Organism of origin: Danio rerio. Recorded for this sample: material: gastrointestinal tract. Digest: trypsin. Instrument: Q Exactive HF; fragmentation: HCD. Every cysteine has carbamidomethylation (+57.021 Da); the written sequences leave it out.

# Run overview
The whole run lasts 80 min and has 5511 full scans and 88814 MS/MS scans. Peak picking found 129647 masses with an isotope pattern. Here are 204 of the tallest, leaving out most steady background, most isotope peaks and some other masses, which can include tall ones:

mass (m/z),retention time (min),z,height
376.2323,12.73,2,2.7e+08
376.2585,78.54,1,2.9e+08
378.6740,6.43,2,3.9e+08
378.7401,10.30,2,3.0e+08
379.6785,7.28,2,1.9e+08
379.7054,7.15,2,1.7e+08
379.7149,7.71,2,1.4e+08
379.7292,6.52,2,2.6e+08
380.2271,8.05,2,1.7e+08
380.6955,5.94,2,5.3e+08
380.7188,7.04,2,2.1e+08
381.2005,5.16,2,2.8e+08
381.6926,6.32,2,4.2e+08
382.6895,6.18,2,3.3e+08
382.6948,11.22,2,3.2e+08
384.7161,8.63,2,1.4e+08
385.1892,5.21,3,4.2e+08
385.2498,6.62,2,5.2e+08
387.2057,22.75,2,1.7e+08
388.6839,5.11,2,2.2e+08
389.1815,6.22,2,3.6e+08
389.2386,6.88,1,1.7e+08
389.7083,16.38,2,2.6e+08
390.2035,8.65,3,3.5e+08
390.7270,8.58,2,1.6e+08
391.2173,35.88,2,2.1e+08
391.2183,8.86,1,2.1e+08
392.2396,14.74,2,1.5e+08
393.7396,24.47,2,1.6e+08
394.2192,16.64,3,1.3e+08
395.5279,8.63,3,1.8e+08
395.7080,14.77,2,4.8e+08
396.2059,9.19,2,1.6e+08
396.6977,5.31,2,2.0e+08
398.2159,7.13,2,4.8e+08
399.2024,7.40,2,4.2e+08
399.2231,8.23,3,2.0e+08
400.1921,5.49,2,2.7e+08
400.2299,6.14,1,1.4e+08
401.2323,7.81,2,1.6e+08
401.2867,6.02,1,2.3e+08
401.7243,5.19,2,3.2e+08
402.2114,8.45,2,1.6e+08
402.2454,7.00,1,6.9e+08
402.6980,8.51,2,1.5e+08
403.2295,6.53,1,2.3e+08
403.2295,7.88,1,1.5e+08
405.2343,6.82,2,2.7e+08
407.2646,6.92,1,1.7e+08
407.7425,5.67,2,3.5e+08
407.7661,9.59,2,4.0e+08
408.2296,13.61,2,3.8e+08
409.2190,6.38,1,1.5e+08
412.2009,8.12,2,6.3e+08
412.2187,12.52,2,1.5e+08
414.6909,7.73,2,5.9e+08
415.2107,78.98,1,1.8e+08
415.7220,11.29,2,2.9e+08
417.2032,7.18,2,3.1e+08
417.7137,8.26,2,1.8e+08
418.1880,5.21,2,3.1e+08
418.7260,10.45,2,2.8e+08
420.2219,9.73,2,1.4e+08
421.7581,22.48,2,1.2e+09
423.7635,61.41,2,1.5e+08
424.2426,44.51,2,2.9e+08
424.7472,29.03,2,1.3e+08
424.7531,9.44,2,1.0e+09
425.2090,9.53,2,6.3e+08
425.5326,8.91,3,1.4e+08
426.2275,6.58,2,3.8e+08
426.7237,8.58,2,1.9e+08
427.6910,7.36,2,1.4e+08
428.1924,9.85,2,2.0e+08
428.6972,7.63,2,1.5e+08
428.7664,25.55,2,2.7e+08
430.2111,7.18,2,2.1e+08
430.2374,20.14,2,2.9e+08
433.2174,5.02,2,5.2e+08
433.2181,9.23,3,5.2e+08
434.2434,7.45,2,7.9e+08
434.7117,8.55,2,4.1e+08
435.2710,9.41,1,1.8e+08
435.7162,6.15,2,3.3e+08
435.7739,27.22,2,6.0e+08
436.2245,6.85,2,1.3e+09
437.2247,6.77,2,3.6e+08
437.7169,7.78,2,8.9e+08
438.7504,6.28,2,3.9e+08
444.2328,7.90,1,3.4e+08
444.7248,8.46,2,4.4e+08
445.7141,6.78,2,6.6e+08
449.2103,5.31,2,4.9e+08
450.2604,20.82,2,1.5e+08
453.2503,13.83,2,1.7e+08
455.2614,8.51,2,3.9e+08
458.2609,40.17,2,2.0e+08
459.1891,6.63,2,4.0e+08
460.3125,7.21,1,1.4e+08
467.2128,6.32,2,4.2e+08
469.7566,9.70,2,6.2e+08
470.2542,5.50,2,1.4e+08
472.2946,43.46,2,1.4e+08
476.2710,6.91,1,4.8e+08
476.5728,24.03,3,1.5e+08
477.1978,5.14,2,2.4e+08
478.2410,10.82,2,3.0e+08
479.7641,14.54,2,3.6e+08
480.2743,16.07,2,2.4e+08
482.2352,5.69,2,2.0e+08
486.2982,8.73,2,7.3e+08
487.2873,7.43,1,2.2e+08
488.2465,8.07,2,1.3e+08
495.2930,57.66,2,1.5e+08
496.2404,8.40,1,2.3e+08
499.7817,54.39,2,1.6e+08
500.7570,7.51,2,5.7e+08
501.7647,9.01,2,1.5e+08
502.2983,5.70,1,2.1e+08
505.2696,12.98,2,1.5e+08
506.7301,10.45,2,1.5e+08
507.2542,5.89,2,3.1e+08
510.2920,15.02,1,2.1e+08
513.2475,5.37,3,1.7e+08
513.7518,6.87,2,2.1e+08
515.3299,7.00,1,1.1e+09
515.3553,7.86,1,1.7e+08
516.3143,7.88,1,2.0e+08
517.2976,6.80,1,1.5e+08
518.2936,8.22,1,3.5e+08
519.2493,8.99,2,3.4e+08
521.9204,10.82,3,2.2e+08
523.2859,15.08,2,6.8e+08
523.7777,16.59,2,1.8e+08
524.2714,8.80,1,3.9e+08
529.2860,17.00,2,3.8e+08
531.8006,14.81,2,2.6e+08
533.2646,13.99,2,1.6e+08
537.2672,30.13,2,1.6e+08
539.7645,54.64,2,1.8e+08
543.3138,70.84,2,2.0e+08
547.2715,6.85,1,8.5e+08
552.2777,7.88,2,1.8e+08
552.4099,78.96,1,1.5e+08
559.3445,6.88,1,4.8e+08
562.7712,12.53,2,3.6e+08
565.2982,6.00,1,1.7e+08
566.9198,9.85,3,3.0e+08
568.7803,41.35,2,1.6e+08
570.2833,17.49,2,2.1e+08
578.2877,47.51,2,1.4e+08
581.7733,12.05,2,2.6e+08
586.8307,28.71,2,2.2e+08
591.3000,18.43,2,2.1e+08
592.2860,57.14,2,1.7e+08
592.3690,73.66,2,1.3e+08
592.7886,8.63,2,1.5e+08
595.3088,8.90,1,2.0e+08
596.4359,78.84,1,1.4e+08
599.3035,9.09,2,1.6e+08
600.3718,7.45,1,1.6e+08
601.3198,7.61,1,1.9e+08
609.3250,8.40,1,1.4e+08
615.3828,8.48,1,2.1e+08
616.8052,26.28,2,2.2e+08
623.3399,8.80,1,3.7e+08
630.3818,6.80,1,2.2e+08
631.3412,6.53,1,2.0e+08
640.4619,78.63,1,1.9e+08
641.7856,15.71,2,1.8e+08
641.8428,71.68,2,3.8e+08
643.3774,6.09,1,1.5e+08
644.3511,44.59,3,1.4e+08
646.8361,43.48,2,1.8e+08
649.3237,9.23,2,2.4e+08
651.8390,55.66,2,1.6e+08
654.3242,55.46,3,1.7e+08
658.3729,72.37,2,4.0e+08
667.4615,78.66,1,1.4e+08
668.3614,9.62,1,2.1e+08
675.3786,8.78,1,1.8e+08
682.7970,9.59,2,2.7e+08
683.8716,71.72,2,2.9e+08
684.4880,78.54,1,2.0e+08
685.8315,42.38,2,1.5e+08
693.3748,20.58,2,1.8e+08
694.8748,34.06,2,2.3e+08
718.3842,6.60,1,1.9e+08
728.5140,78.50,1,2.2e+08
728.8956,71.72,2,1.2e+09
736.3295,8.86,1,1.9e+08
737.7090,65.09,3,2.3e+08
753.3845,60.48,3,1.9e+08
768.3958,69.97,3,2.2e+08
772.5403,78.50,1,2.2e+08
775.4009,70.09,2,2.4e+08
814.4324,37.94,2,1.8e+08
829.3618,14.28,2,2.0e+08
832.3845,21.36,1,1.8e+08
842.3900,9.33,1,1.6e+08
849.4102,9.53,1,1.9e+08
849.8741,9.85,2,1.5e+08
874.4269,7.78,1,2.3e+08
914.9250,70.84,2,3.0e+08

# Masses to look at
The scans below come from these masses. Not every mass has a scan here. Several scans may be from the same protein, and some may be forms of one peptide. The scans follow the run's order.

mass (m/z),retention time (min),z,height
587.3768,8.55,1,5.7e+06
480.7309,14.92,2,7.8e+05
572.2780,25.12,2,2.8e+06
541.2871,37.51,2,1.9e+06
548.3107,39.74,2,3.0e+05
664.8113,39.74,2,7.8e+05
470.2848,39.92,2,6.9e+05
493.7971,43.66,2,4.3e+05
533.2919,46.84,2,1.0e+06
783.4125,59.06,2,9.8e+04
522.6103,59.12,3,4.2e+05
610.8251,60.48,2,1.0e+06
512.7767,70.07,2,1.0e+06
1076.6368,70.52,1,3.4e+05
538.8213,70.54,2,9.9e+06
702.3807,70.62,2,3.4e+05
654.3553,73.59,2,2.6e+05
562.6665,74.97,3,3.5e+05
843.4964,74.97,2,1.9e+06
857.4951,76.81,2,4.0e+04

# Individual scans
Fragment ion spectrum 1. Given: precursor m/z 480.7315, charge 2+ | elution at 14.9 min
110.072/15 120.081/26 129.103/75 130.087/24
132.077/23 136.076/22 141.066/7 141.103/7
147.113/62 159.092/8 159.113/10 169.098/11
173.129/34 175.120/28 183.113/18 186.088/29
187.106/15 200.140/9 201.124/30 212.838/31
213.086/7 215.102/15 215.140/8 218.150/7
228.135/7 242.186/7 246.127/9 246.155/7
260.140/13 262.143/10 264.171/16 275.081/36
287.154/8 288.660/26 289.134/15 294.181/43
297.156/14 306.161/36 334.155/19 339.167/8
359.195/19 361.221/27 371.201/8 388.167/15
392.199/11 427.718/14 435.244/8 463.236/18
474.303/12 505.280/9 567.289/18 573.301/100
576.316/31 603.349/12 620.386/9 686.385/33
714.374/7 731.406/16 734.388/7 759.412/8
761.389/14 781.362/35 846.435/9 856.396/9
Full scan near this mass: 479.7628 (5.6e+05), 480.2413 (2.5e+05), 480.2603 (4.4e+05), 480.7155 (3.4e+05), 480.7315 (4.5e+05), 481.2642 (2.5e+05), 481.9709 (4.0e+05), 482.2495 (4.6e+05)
Putative IDs: {"NCLPDSVR": "95%"}
Fragment assignments:
y5 573.301
b2 275.081
y6 686.385
y1 175.120
y3 361.221
b3 388.167
y5(2+) 287.154

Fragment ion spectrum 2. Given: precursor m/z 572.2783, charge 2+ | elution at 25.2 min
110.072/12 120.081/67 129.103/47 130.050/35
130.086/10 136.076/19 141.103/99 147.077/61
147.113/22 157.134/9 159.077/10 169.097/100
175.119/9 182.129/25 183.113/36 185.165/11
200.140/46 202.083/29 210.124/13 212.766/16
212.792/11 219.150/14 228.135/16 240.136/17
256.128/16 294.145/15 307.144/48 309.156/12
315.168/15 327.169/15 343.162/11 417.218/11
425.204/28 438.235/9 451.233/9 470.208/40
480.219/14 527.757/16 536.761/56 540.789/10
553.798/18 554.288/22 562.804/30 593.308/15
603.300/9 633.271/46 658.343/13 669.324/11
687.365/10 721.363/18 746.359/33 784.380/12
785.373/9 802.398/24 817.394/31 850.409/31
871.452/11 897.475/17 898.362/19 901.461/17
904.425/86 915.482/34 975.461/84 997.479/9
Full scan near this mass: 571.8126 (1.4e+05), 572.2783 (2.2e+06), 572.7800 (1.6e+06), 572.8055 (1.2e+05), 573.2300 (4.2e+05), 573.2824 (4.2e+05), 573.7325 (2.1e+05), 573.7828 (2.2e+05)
Putative IDs: {"APASALYYCK": "99%"}
Fragment assignments:
b2 169.097
a2 141.103
y7 904.425
y8 975.461
y9(2+) 536.761
y2 307.144
y1-H2O 129.103
y4 633.271
y3 470.208
y5 746.359
y6 817.394
y1 147.113
imm(Y) 136.076
b3 240.136
y9-H2O(2+) 527.757
int(PAS) 256.128
b4 327.169
b4-H2O 309.156
int(AS) 159.077
y1-NH3 130.086

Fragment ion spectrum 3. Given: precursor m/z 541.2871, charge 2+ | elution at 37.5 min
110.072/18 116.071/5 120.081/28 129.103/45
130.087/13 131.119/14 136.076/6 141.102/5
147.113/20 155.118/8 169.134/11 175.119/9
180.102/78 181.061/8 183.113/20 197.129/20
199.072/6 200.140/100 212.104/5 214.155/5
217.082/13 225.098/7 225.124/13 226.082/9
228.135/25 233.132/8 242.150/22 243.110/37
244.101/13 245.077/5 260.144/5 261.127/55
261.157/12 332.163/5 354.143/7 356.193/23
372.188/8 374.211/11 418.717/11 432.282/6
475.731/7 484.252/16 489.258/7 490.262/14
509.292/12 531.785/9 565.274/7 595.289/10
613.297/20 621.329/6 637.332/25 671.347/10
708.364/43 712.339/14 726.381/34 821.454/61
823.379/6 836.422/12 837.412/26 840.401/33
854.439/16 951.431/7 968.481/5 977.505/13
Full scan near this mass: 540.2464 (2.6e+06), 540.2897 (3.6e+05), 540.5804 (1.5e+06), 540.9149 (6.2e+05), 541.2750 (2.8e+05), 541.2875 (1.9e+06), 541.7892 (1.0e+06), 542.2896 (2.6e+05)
Putative IDs: {"LM[+15.9949]IAFTQNK": "99%"}
Fragment assignments:
y7 821.454
b2 261.127
y1-H2O 129.103
y6 708.364
imm(F) 120.081
y5 637.332
y1 147.113
b2-CH4SO 197.129
y4 490.262
y1-NH3 130.087
prec-CH4SO(2+) 509.292
y2 261.157
b3 374.211
a2 233.132
y3-NH3 372.188
y8 968.481
int(M[+15.9949]IA) 332.163

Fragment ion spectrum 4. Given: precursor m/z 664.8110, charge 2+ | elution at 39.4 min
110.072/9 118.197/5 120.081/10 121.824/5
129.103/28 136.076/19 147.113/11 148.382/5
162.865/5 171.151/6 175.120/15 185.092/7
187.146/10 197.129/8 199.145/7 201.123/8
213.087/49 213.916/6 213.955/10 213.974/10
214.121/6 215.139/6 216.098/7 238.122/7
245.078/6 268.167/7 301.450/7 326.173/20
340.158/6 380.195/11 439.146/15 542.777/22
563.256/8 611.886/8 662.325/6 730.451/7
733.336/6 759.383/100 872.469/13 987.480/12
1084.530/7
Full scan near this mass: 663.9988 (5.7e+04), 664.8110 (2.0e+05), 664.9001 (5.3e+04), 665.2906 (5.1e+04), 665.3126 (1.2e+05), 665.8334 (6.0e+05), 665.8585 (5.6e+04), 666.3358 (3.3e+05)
Putative IDs: {"EDPDLPVCVER": "99%"}
Fragment assignments:
y6 759.383
int(DP) 213.087
y9(2+) 542.777
int(PDL) 326.173
b4-H2O 439.146
y1 175.120
y7 872.469
y8 987.480
y6(2+) 380.195
y4 563.256
int(PV) 197.129
y9 1084.530
int(DP-CO) 185.092
y5 662.325
b2 245.078

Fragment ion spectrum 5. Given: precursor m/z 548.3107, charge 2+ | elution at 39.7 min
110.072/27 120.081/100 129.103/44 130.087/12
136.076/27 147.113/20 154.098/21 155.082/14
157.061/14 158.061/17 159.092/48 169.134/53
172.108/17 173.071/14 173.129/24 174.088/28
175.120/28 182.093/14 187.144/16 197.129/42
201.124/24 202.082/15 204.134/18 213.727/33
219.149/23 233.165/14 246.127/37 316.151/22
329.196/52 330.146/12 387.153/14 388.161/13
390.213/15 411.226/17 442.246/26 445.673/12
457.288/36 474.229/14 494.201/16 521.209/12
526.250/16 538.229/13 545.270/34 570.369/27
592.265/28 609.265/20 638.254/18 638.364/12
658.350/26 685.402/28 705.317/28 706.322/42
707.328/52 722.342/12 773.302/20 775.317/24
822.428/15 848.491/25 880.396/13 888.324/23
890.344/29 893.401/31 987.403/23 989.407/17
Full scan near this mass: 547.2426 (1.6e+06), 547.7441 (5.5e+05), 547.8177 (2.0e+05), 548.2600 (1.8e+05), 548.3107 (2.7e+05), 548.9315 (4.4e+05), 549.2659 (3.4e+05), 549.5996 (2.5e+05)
Putative IDs: {"[-17.0265]-QVSLDIKPGR": "90%"}
Fragment assignments:
y3 329.196
y4 457.288
y6 685.402
y1 175.120
y5 570.369
b4 411.226
b5 526.250

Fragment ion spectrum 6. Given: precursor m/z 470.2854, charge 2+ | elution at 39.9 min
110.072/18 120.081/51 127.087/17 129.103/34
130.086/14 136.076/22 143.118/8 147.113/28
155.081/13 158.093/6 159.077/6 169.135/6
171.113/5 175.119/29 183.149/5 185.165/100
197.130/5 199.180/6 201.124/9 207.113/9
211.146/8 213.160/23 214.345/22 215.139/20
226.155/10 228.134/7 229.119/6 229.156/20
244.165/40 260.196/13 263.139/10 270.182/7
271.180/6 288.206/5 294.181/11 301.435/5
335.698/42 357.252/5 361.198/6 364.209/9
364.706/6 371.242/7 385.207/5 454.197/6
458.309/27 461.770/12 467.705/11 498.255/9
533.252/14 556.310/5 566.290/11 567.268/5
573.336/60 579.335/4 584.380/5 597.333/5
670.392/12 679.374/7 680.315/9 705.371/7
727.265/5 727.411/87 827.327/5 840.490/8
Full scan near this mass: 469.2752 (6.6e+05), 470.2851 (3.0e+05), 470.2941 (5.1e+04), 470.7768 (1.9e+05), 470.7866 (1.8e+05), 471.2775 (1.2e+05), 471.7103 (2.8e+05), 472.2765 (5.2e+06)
Putative IDs: {"VIGPN[+0.9840]GLLR": "99%"}
Fragment assignments:
a2 185.165
y7 727.411
y5 573.336
y6(2+) 335.698
y1 175.119
y4 458.309
b2 213.160
int(GP-CO) 127.087
int(GP) 155.081
y6 670.392
prec-NH3(2+) 461.770
y7(2+) 364.209
int(IG-CO) 143.118
y8 840.490
b3 270.182
y2-NH3 271.180
y1-NH3 158.093
int(IG) 171.113
y5-NH3 556.310
y2 288.206

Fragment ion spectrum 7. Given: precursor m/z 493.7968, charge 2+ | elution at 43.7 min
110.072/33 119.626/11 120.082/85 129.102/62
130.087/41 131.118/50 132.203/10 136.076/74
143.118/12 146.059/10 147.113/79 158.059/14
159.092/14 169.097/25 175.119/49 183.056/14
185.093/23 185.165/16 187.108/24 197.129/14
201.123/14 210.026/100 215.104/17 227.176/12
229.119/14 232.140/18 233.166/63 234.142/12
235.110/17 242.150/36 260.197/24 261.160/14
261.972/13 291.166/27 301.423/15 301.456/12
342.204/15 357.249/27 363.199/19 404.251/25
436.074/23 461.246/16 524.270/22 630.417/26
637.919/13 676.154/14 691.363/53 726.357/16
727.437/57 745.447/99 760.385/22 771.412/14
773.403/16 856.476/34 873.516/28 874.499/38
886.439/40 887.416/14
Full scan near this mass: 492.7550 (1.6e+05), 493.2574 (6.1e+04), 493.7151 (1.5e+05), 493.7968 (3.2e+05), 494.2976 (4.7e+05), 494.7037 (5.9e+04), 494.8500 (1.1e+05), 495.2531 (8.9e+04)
Putative IDs: {"LQDLLLGSK": "98%"}
Fragment assignments:
y7 745.447
y1 147.113
y1-H2O 129.102
y7-H2O 727.437
y1-NH3 130.087
b2 242.150
y8-NH3 856.476
y8 873.516
y3 291.166
y6 630.417
y4 404.251
int(DLL) 342.204
y2 234.142

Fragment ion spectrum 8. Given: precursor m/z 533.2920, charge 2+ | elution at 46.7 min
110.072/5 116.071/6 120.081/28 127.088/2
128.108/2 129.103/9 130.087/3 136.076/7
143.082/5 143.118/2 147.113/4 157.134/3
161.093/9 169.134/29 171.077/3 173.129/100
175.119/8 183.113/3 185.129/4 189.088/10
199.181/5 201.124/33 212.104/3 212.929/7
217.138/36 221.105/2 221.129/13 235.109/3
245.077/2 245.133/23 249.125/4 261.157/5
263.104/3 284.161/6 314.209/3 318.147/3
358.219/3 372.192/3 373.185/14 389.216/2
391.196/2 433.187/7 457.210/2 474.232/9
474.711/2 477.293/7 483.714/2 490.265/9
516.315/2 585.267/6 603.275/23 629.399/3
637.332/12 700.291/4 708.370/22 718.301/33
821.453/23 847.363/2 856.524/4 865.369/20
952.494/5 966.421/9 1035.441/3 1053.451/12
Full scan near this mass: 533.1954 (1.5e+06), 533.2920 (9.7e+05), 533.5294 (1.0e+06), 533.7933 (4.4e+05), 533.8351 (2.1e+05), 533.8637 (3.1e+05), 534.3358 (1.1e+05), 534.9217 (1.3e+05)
Relative to scan 3, the neutral mass is about 15.99 Da lighter. Recurring here: that scan's y1, y2, y4, y5, y6 and y7. Shifted by that mass: scan 3's b2 to 245.133, b3 to 358.219, y8 to 952.494.
Putative IDs: {"LMIAFTQNK": "99%"}
Fragment assignments:
a2 217.138
imm(F) 120.081
b2 245.133
y7 821.453
y6 708.370
y5 637.332
y4 490.265
y1-H2O 129.103
y8 952.494
y2 261.157
y1 147.113
y1-NH3 130.087
b3 358.219
y3-NH3 372.192
y3 389.216

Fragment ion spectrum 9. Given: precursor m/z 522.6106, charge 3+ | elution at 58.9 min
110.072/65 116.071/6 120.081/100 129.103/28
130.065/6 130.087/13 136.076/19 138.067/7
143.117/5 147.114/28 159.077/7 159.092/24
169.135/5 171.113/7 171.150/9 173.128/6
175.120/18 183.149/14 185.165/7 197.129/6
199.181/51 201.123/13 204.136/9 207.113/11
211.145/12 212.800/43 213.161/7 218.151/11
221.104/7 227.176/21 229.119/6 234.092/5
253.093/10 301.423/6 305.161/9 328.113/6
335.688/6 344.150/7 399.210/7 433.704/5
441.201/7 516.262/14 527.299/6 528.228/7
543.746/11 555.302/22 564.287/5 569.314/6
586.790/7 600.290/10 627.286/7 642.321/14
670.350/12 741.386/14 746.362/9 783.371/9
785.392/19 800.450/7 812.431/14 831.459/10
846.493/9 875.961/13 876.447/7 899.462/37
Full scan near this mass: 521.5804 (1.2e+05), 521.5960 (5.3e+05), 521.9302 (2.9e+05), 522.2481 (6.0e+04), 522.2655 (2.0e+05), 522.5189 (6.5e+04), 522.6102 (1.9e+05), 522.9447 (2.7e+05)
Putative IDs: {"LLDDPLSAVDSHVGK": "99%"}
Fragment assignments:
imm(H) 110.072
a2 199.181
y9 899.462
y1-H2O 129.103
y1 147.114
y11(2+) 555.302
b2 227.176
y6 642.321
y8 812.431
y7 741.386
y1-NH3 130.087
y2 204.136
int(LDD) 344.150
int(LDDP) 441.201
int(DDP) 328.113
y5 527.299

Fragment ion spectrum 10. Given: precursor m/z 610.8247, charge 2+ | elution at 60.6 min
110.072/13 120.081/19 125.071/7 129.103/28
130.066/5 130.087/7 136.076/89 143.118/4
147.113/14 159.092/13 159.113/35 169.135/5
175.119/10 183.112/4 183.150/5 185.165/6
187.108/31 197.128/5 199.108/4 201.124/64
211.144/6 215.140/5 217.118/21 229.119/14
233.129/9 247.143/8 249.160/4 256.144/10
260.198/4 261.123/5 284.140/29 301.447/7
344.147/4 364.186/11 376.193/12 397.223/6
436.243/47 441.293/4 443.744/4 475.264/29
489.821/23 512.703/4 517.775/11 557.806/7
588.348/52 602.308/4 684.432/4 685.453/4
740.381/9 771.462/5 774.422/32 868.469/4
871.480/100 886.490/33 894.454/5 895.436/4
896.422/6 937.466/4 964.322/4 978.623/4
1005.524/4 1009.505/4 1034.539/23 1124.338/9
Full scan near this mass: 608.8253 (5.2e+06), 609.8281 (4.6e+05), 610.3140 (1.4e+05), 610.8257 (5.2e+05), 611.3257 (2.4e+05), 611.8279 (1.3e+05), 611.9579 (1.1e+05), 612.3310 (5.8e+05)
Putative IDs: {"SVYPWIVSNR": "99%"}
Fragment assignments:
y7 871.480
imm(Y) 136.076
y5 588.348
y7(2+) 436.243
a2 159.113
y6 774.422
b2 187.108
int(PW) 284.140
y4 475.264
y8 1034.539
imm(W) 159.092
y3 376.193
y8(2+) 517.775
int(PW-CO) 256.144
y1 175.119
int(YP-CO) 233.129
int(PWI) 397.223
int(YP) 261.123
prec-NH3(2+) 602.308

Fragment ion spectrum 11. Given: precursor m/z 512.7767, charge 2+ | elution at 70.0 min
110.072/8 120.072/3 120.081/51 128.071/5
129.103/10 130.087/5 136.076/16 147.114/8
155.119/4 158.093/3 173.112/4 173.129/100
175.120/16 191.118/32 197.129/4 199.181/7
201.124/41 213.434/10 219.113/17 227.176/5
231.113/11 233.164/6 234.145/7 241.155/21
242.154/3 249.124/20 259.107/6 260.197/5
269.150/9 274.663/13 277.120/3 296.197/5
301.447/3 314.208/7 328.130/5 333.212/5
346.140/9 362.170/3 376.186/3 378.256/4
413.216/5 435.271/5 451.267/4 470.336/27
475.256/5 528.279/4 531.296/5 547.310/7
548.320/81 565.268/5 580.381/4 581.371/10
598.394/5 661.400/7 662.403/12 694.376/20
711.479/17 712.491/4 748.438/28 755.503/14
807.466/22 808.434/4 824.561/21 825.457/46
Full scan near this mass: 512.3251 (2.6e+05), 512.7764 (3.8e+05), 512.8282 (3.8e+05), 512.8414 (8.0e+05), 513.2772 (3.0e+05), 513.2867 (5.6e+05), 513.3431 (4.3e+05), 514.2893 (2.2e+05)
Putative IDs: {"EFSLPYLR": "99%"}
Fragment assignments:
y4 548.320
imm(F) 120.081
y6 748.438
a2 249.124
imm(Y) 136.076
y1 175.120
y4(2+) 274.663
b3-H2O 346.140
y5 661.400
b2-H2O 259.107
y4-NH3 531.296
y3 451.267
y1-NH3 158.093
b2 277.120
Another precursor seems to contribute: SLLLQPLLK, charge 2, m/z 512.84; its peaks: y1 147.114, b2 201.124, y2 260.197, b3 314.208, y4 470.336, y5 598.394, y6 711.479, y7 824.561

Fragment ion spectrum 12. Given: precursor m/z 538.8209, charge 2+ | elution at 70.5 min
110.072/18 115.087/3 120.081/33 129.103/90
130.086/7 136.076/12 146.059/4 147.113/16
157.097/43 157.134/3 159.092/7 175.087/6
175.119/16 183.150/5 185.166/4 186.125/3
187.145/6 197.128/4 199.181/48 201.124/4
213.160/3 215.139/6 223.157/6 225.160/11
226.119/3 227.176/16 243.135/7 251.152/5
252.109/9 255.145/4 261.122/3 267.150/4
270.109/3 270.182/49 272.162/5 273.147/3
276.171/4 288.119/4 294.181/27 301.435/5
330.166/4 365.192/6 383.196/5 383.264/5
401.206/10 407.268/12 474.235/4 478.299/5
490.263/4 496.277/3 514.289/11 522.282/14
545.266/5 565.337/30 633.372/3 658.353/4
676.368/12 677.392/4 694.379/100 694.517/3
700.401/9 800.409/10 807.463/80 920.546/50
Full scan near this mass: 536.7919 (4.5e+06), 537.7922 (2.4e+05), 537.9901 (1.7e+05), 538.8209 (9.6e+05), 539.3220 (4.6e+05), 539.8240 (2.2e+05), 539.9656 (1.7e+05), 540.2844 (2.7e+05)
Putative IDs: {"GVLLESALFK": "99%"}
Fragment assignments:
y6 694.379
a2 129.103
y7 807.463
y8 920.546
b3 270.182
int(LL-CO) 199.181
b2 157.097
imm(F) 120.081
y5 565.337
y2 294.181
int(LL) 227.176
y1 147.113
y6-H2O 676.368
y3 407.268
int(LESA) 401.206
int(LE) 243.135
y1-NH3 130.086
int(LE-CO) 215.139
int(SAL) 272.162
y4 478.299
b4 383.264
int(ESA) 288.119
y2-H2O 276.171
int(LES) 330.166
int(VL-CO) 185.166
int(VL) 213.160
int(ESA-H2O) 270.109

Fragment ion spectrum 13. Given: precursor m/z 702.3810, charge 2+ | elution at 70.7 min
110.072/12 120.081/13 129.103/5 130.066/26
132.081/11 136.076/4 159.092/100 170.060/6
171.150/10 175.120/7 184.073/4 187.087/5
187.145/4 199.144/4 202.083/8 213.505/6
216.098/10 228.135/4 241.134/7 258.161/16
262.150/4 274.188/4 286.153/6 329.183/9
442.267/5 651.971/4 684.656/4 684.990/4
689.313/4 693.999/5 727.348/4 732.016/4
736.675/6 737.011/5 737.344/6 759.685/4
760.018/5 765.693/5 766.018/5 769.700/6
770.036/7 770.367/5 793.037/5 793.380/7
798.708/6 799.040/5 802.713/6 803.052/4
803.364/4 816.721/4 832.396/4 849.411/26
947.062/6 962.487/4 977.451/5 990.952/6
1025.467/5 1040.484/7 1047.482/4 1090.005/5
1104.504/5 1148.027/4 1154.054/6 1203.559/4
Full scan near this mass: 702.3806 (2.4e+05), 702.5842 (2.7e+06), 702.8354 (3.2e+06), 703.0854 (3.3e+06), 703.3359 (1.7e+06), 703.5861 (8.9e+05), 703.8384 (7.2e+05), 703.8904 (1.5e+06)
Putative IDs: {"LTNLLPFSEDVR": "90%"}
Fragment assignments:
y7 849.411
imm(F) 120.081
b3 329.183
y1 175.120
b4 442.267
y8 962.487
y2 274.188
a2 187.145

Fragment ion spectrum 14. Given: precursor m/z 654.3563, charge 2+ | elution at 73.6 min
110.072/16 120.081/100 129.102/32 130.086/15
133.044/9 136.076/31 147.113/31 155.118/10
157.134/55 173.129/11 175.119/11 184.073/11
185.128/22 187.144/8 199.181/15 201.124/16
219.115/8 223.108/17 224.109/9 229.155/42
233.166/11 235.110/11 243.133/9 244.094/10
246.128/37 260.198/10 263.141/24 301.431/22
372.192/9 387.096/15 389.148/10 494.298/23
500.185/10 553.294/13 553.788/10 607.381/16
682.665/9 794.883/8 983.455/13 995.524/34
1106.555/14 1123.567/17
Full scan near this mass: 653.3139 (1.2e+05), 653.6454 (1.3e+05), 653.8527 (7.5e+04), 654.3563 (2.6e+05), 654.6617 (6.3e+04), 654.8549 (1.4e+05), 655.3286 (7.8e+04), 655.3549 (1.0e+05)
Putative IDs: {"ALQDCLLSFIK": "99%"}
Fragment assignments:
imm(F) 120.081
a2 157.134
y8 995.524
y1-H2O 129.102
y1 147.113
y4 494.298
b2 185.128
int(LS) 201.124
y5 607.381
y1-NH3 130.086
y9-NH3 1106.555
y9-H2O(2+) 553.294
int(LS-CO) 173.129
int(SF) 235.110
int(QD) 244.094
y2 260.198
int(DCL) 389.148
imm(C(cam)) 133.044

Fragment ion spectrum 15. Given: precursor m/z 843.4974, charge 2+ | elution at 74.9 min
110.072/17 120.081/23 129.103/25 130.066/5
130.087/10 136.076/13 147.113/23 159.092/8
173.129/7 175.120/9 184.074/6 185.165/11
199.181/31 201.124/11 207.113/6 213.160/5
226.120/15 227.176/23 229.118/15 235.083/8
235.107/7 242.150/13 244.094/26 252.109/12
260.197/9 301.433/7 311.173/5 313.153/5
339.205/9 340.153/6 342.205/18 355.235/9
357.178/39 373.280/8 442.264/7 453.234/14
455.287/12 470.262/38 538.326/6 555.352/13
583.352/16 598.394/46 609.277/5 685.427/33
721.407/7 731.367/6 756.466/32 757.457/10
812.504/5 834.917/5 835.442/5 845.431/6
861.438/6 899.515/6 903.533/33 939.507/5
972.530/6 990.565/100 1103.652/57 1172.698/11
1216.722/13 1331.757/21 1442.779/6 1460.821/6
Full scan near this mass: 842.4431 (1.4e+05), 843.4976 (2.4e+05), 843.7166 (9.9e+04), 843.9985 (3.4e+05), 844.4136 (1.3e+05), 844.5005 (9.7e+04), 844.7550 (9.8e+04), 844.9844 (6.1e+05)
Putative IDs: {"LLQDLLSFASPQLLK": "99%"}
Fragment assignments:
y9 990.565
y10 1103.652
y5 598.394
int(LQD) 357.178
b4 470.262
y8 903.533
y6 685.427
y7 756.466
a2 199.181
int(QD) 244.094
y1-H2O 129.103
b2 227.176
imm(F) 120.081
y1 147.113
y12 1331.757
int(DLL) 342.205
b5 583.352
int(DL) 229.118
int(PQ) 226.120
b4-NH3 453.234
a5 555.352
int(LQ) 242.150
int(LS) 201.124
y1-NH3 130.087
b3 355.235
y2 260.197
int(PQL) 339.205
y3 373.280
int(LS-CO) 173.129
int(SF) 235.107
a4 442.264
y13-H2O(2+) 721.407
int(SF-CO) 207.113
int(SPQ) 313.153

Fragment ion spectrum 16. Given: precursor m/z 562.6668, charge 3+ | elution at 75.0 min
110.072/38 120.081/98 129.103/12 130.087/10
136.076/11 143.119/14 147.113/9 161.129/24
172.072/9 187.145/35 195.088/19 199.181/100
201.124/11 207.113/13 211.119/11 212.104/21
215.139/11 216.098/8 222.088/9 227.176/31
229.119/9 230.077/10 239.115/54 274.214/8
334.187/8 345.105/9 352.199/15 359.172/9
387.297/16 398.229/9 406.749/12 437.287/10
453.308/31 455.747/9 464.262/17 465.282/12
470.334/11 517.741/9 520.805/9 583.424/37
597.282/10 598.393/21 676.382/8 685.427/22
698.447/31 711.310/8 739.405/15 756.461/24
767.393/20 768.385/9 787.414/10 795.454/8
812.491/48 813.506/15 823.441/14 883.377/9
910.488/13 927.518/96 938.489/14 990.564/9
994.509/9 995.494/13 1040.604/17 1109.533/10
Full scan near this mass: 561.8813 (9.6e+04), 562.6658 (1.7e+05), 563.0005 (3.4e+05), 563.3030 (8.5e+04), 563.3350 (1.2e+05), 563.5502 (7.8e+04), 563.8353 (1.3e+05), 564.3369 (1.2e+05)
Same neutral mass as scan 15, in a different charge state and at about the same time. Shared peaks include that scan's b2, y1, y5, y6, y7 and y9.
Putative IDs: {"LLQDLLSFASPQLLK": "99%"}
Fragment assignments:
a2 199.181
imm(F) 120.081
y3(2+) 187.145
b2 227.176
y7 756.461
y6 685.427
y5 598.393
y1-H2O 129.103
y1-NH3 130.087
y1 147.113
y9 990.564

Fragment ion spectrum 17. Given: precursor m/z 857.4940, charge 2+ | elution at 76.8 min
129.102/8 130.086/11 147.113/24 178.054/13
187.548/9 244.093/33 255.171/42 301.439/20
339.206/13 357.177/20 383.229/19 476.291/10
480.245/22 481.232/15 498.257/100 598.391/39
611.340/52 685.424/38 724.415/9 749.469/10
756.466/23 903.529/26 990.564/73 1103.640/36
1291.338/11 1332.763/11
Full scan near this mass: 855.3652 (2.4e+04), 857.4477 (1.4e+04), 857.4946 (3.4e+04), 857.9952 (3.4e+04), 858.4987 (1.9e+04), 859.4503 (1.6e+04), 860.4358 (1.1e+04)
Compared with scan 15, the neutral mass is about 27.99 Da heavier. Shared peaks include scan 15's y1, y5, y6, y7, y8, y9 and y10. Moved by the same mass: scan 15's b2 to 255.171, b3 to 383.229, b4 to 498.257, b5 to 611.340.
Putative IDs: {"[+27.9949]-LLQDLLSFASPQLLK": "85%"}
Fragment assignments:
b4 498.257
y9 990.564
b5 611.340
b2 255.171
y5 598.391
y6 685.424
y10 1103.640
int(QD) 244.093
y8 903.529
y1 147.113
y7 756.466
b4-H2O 480.245
int(LQD) 357.177
b3 383.229
b4-NH3 481.232
y1-NH3 130.086
b6 724.415
y1-H2O 129.102

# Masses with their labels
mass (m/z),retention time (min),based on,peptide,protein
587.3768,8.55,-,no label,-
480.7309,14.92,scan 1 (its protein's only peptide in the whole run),NCLPDSVR,eif6 (rests on one peptide)
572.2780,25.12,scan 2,APASALYYCK,abcc2
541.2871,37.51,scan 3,LM[+15.9949]IAFTQNK,abcc2
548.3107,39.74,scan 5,[-17.0265]-QVSLDIKPGR,abcc2
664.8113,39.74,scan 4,EDPDLPVCVER,abcc2
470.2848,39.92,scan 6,VIGPN[+0.9840]GLLR,abcc2
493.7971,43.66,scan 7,LQDLLLGSK,ints1
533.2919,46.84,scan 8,LMIAFTQNK,abcc2
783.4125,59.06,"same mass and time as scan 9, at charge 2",LLDDPLSAVDSHVGK,abcc2
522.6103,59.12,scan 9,LLDDPLSAVDSHVGK,abcc2
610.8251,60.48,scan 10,SVYPWIVSNR,abcc2
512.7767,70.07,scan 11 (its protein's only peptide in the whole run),EFSLPYLR,urod (rests on one peptide)
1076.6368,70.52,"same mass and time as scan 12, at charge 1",GVLLESALFK,abcc2
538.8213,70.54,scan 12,GVLLESALFK,abcc2
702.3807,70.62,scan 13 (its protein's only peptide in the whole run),LTNLLPFSEDVR,ahr2 (rests on one peptide)
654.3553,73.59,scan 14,ALQDCLLSFIK,ints1
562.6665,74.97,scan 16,LLQDLLSFASPQLLK,abcc2
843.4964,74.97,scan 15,LLQDLLSFASPQLLK,abcc2
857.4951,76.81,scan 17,[+27.9949]-LLQDLLSFASPQLLK,abcc2

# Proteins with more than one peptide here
- Scans 2, 3, 4, 5, 6, 8, 9, 10, 12, 15, 16 and 17: 9 peptides of ATP-binding cassette sub-family C member 2 isoform X1 (abcc2, A0AC58H0M3). These scans cover residues 22-32, 61-70, 339-372, 675-684, 802-816, 822-830 and 1213-1222 of its 1566 residues.
- Scans 7 and 14: 2 peptides of Integrator complex subunit 1 (ints1, A0ACD6B7E6). These scans cover residues 952-960 and 1934-1944 of its 2192 residues.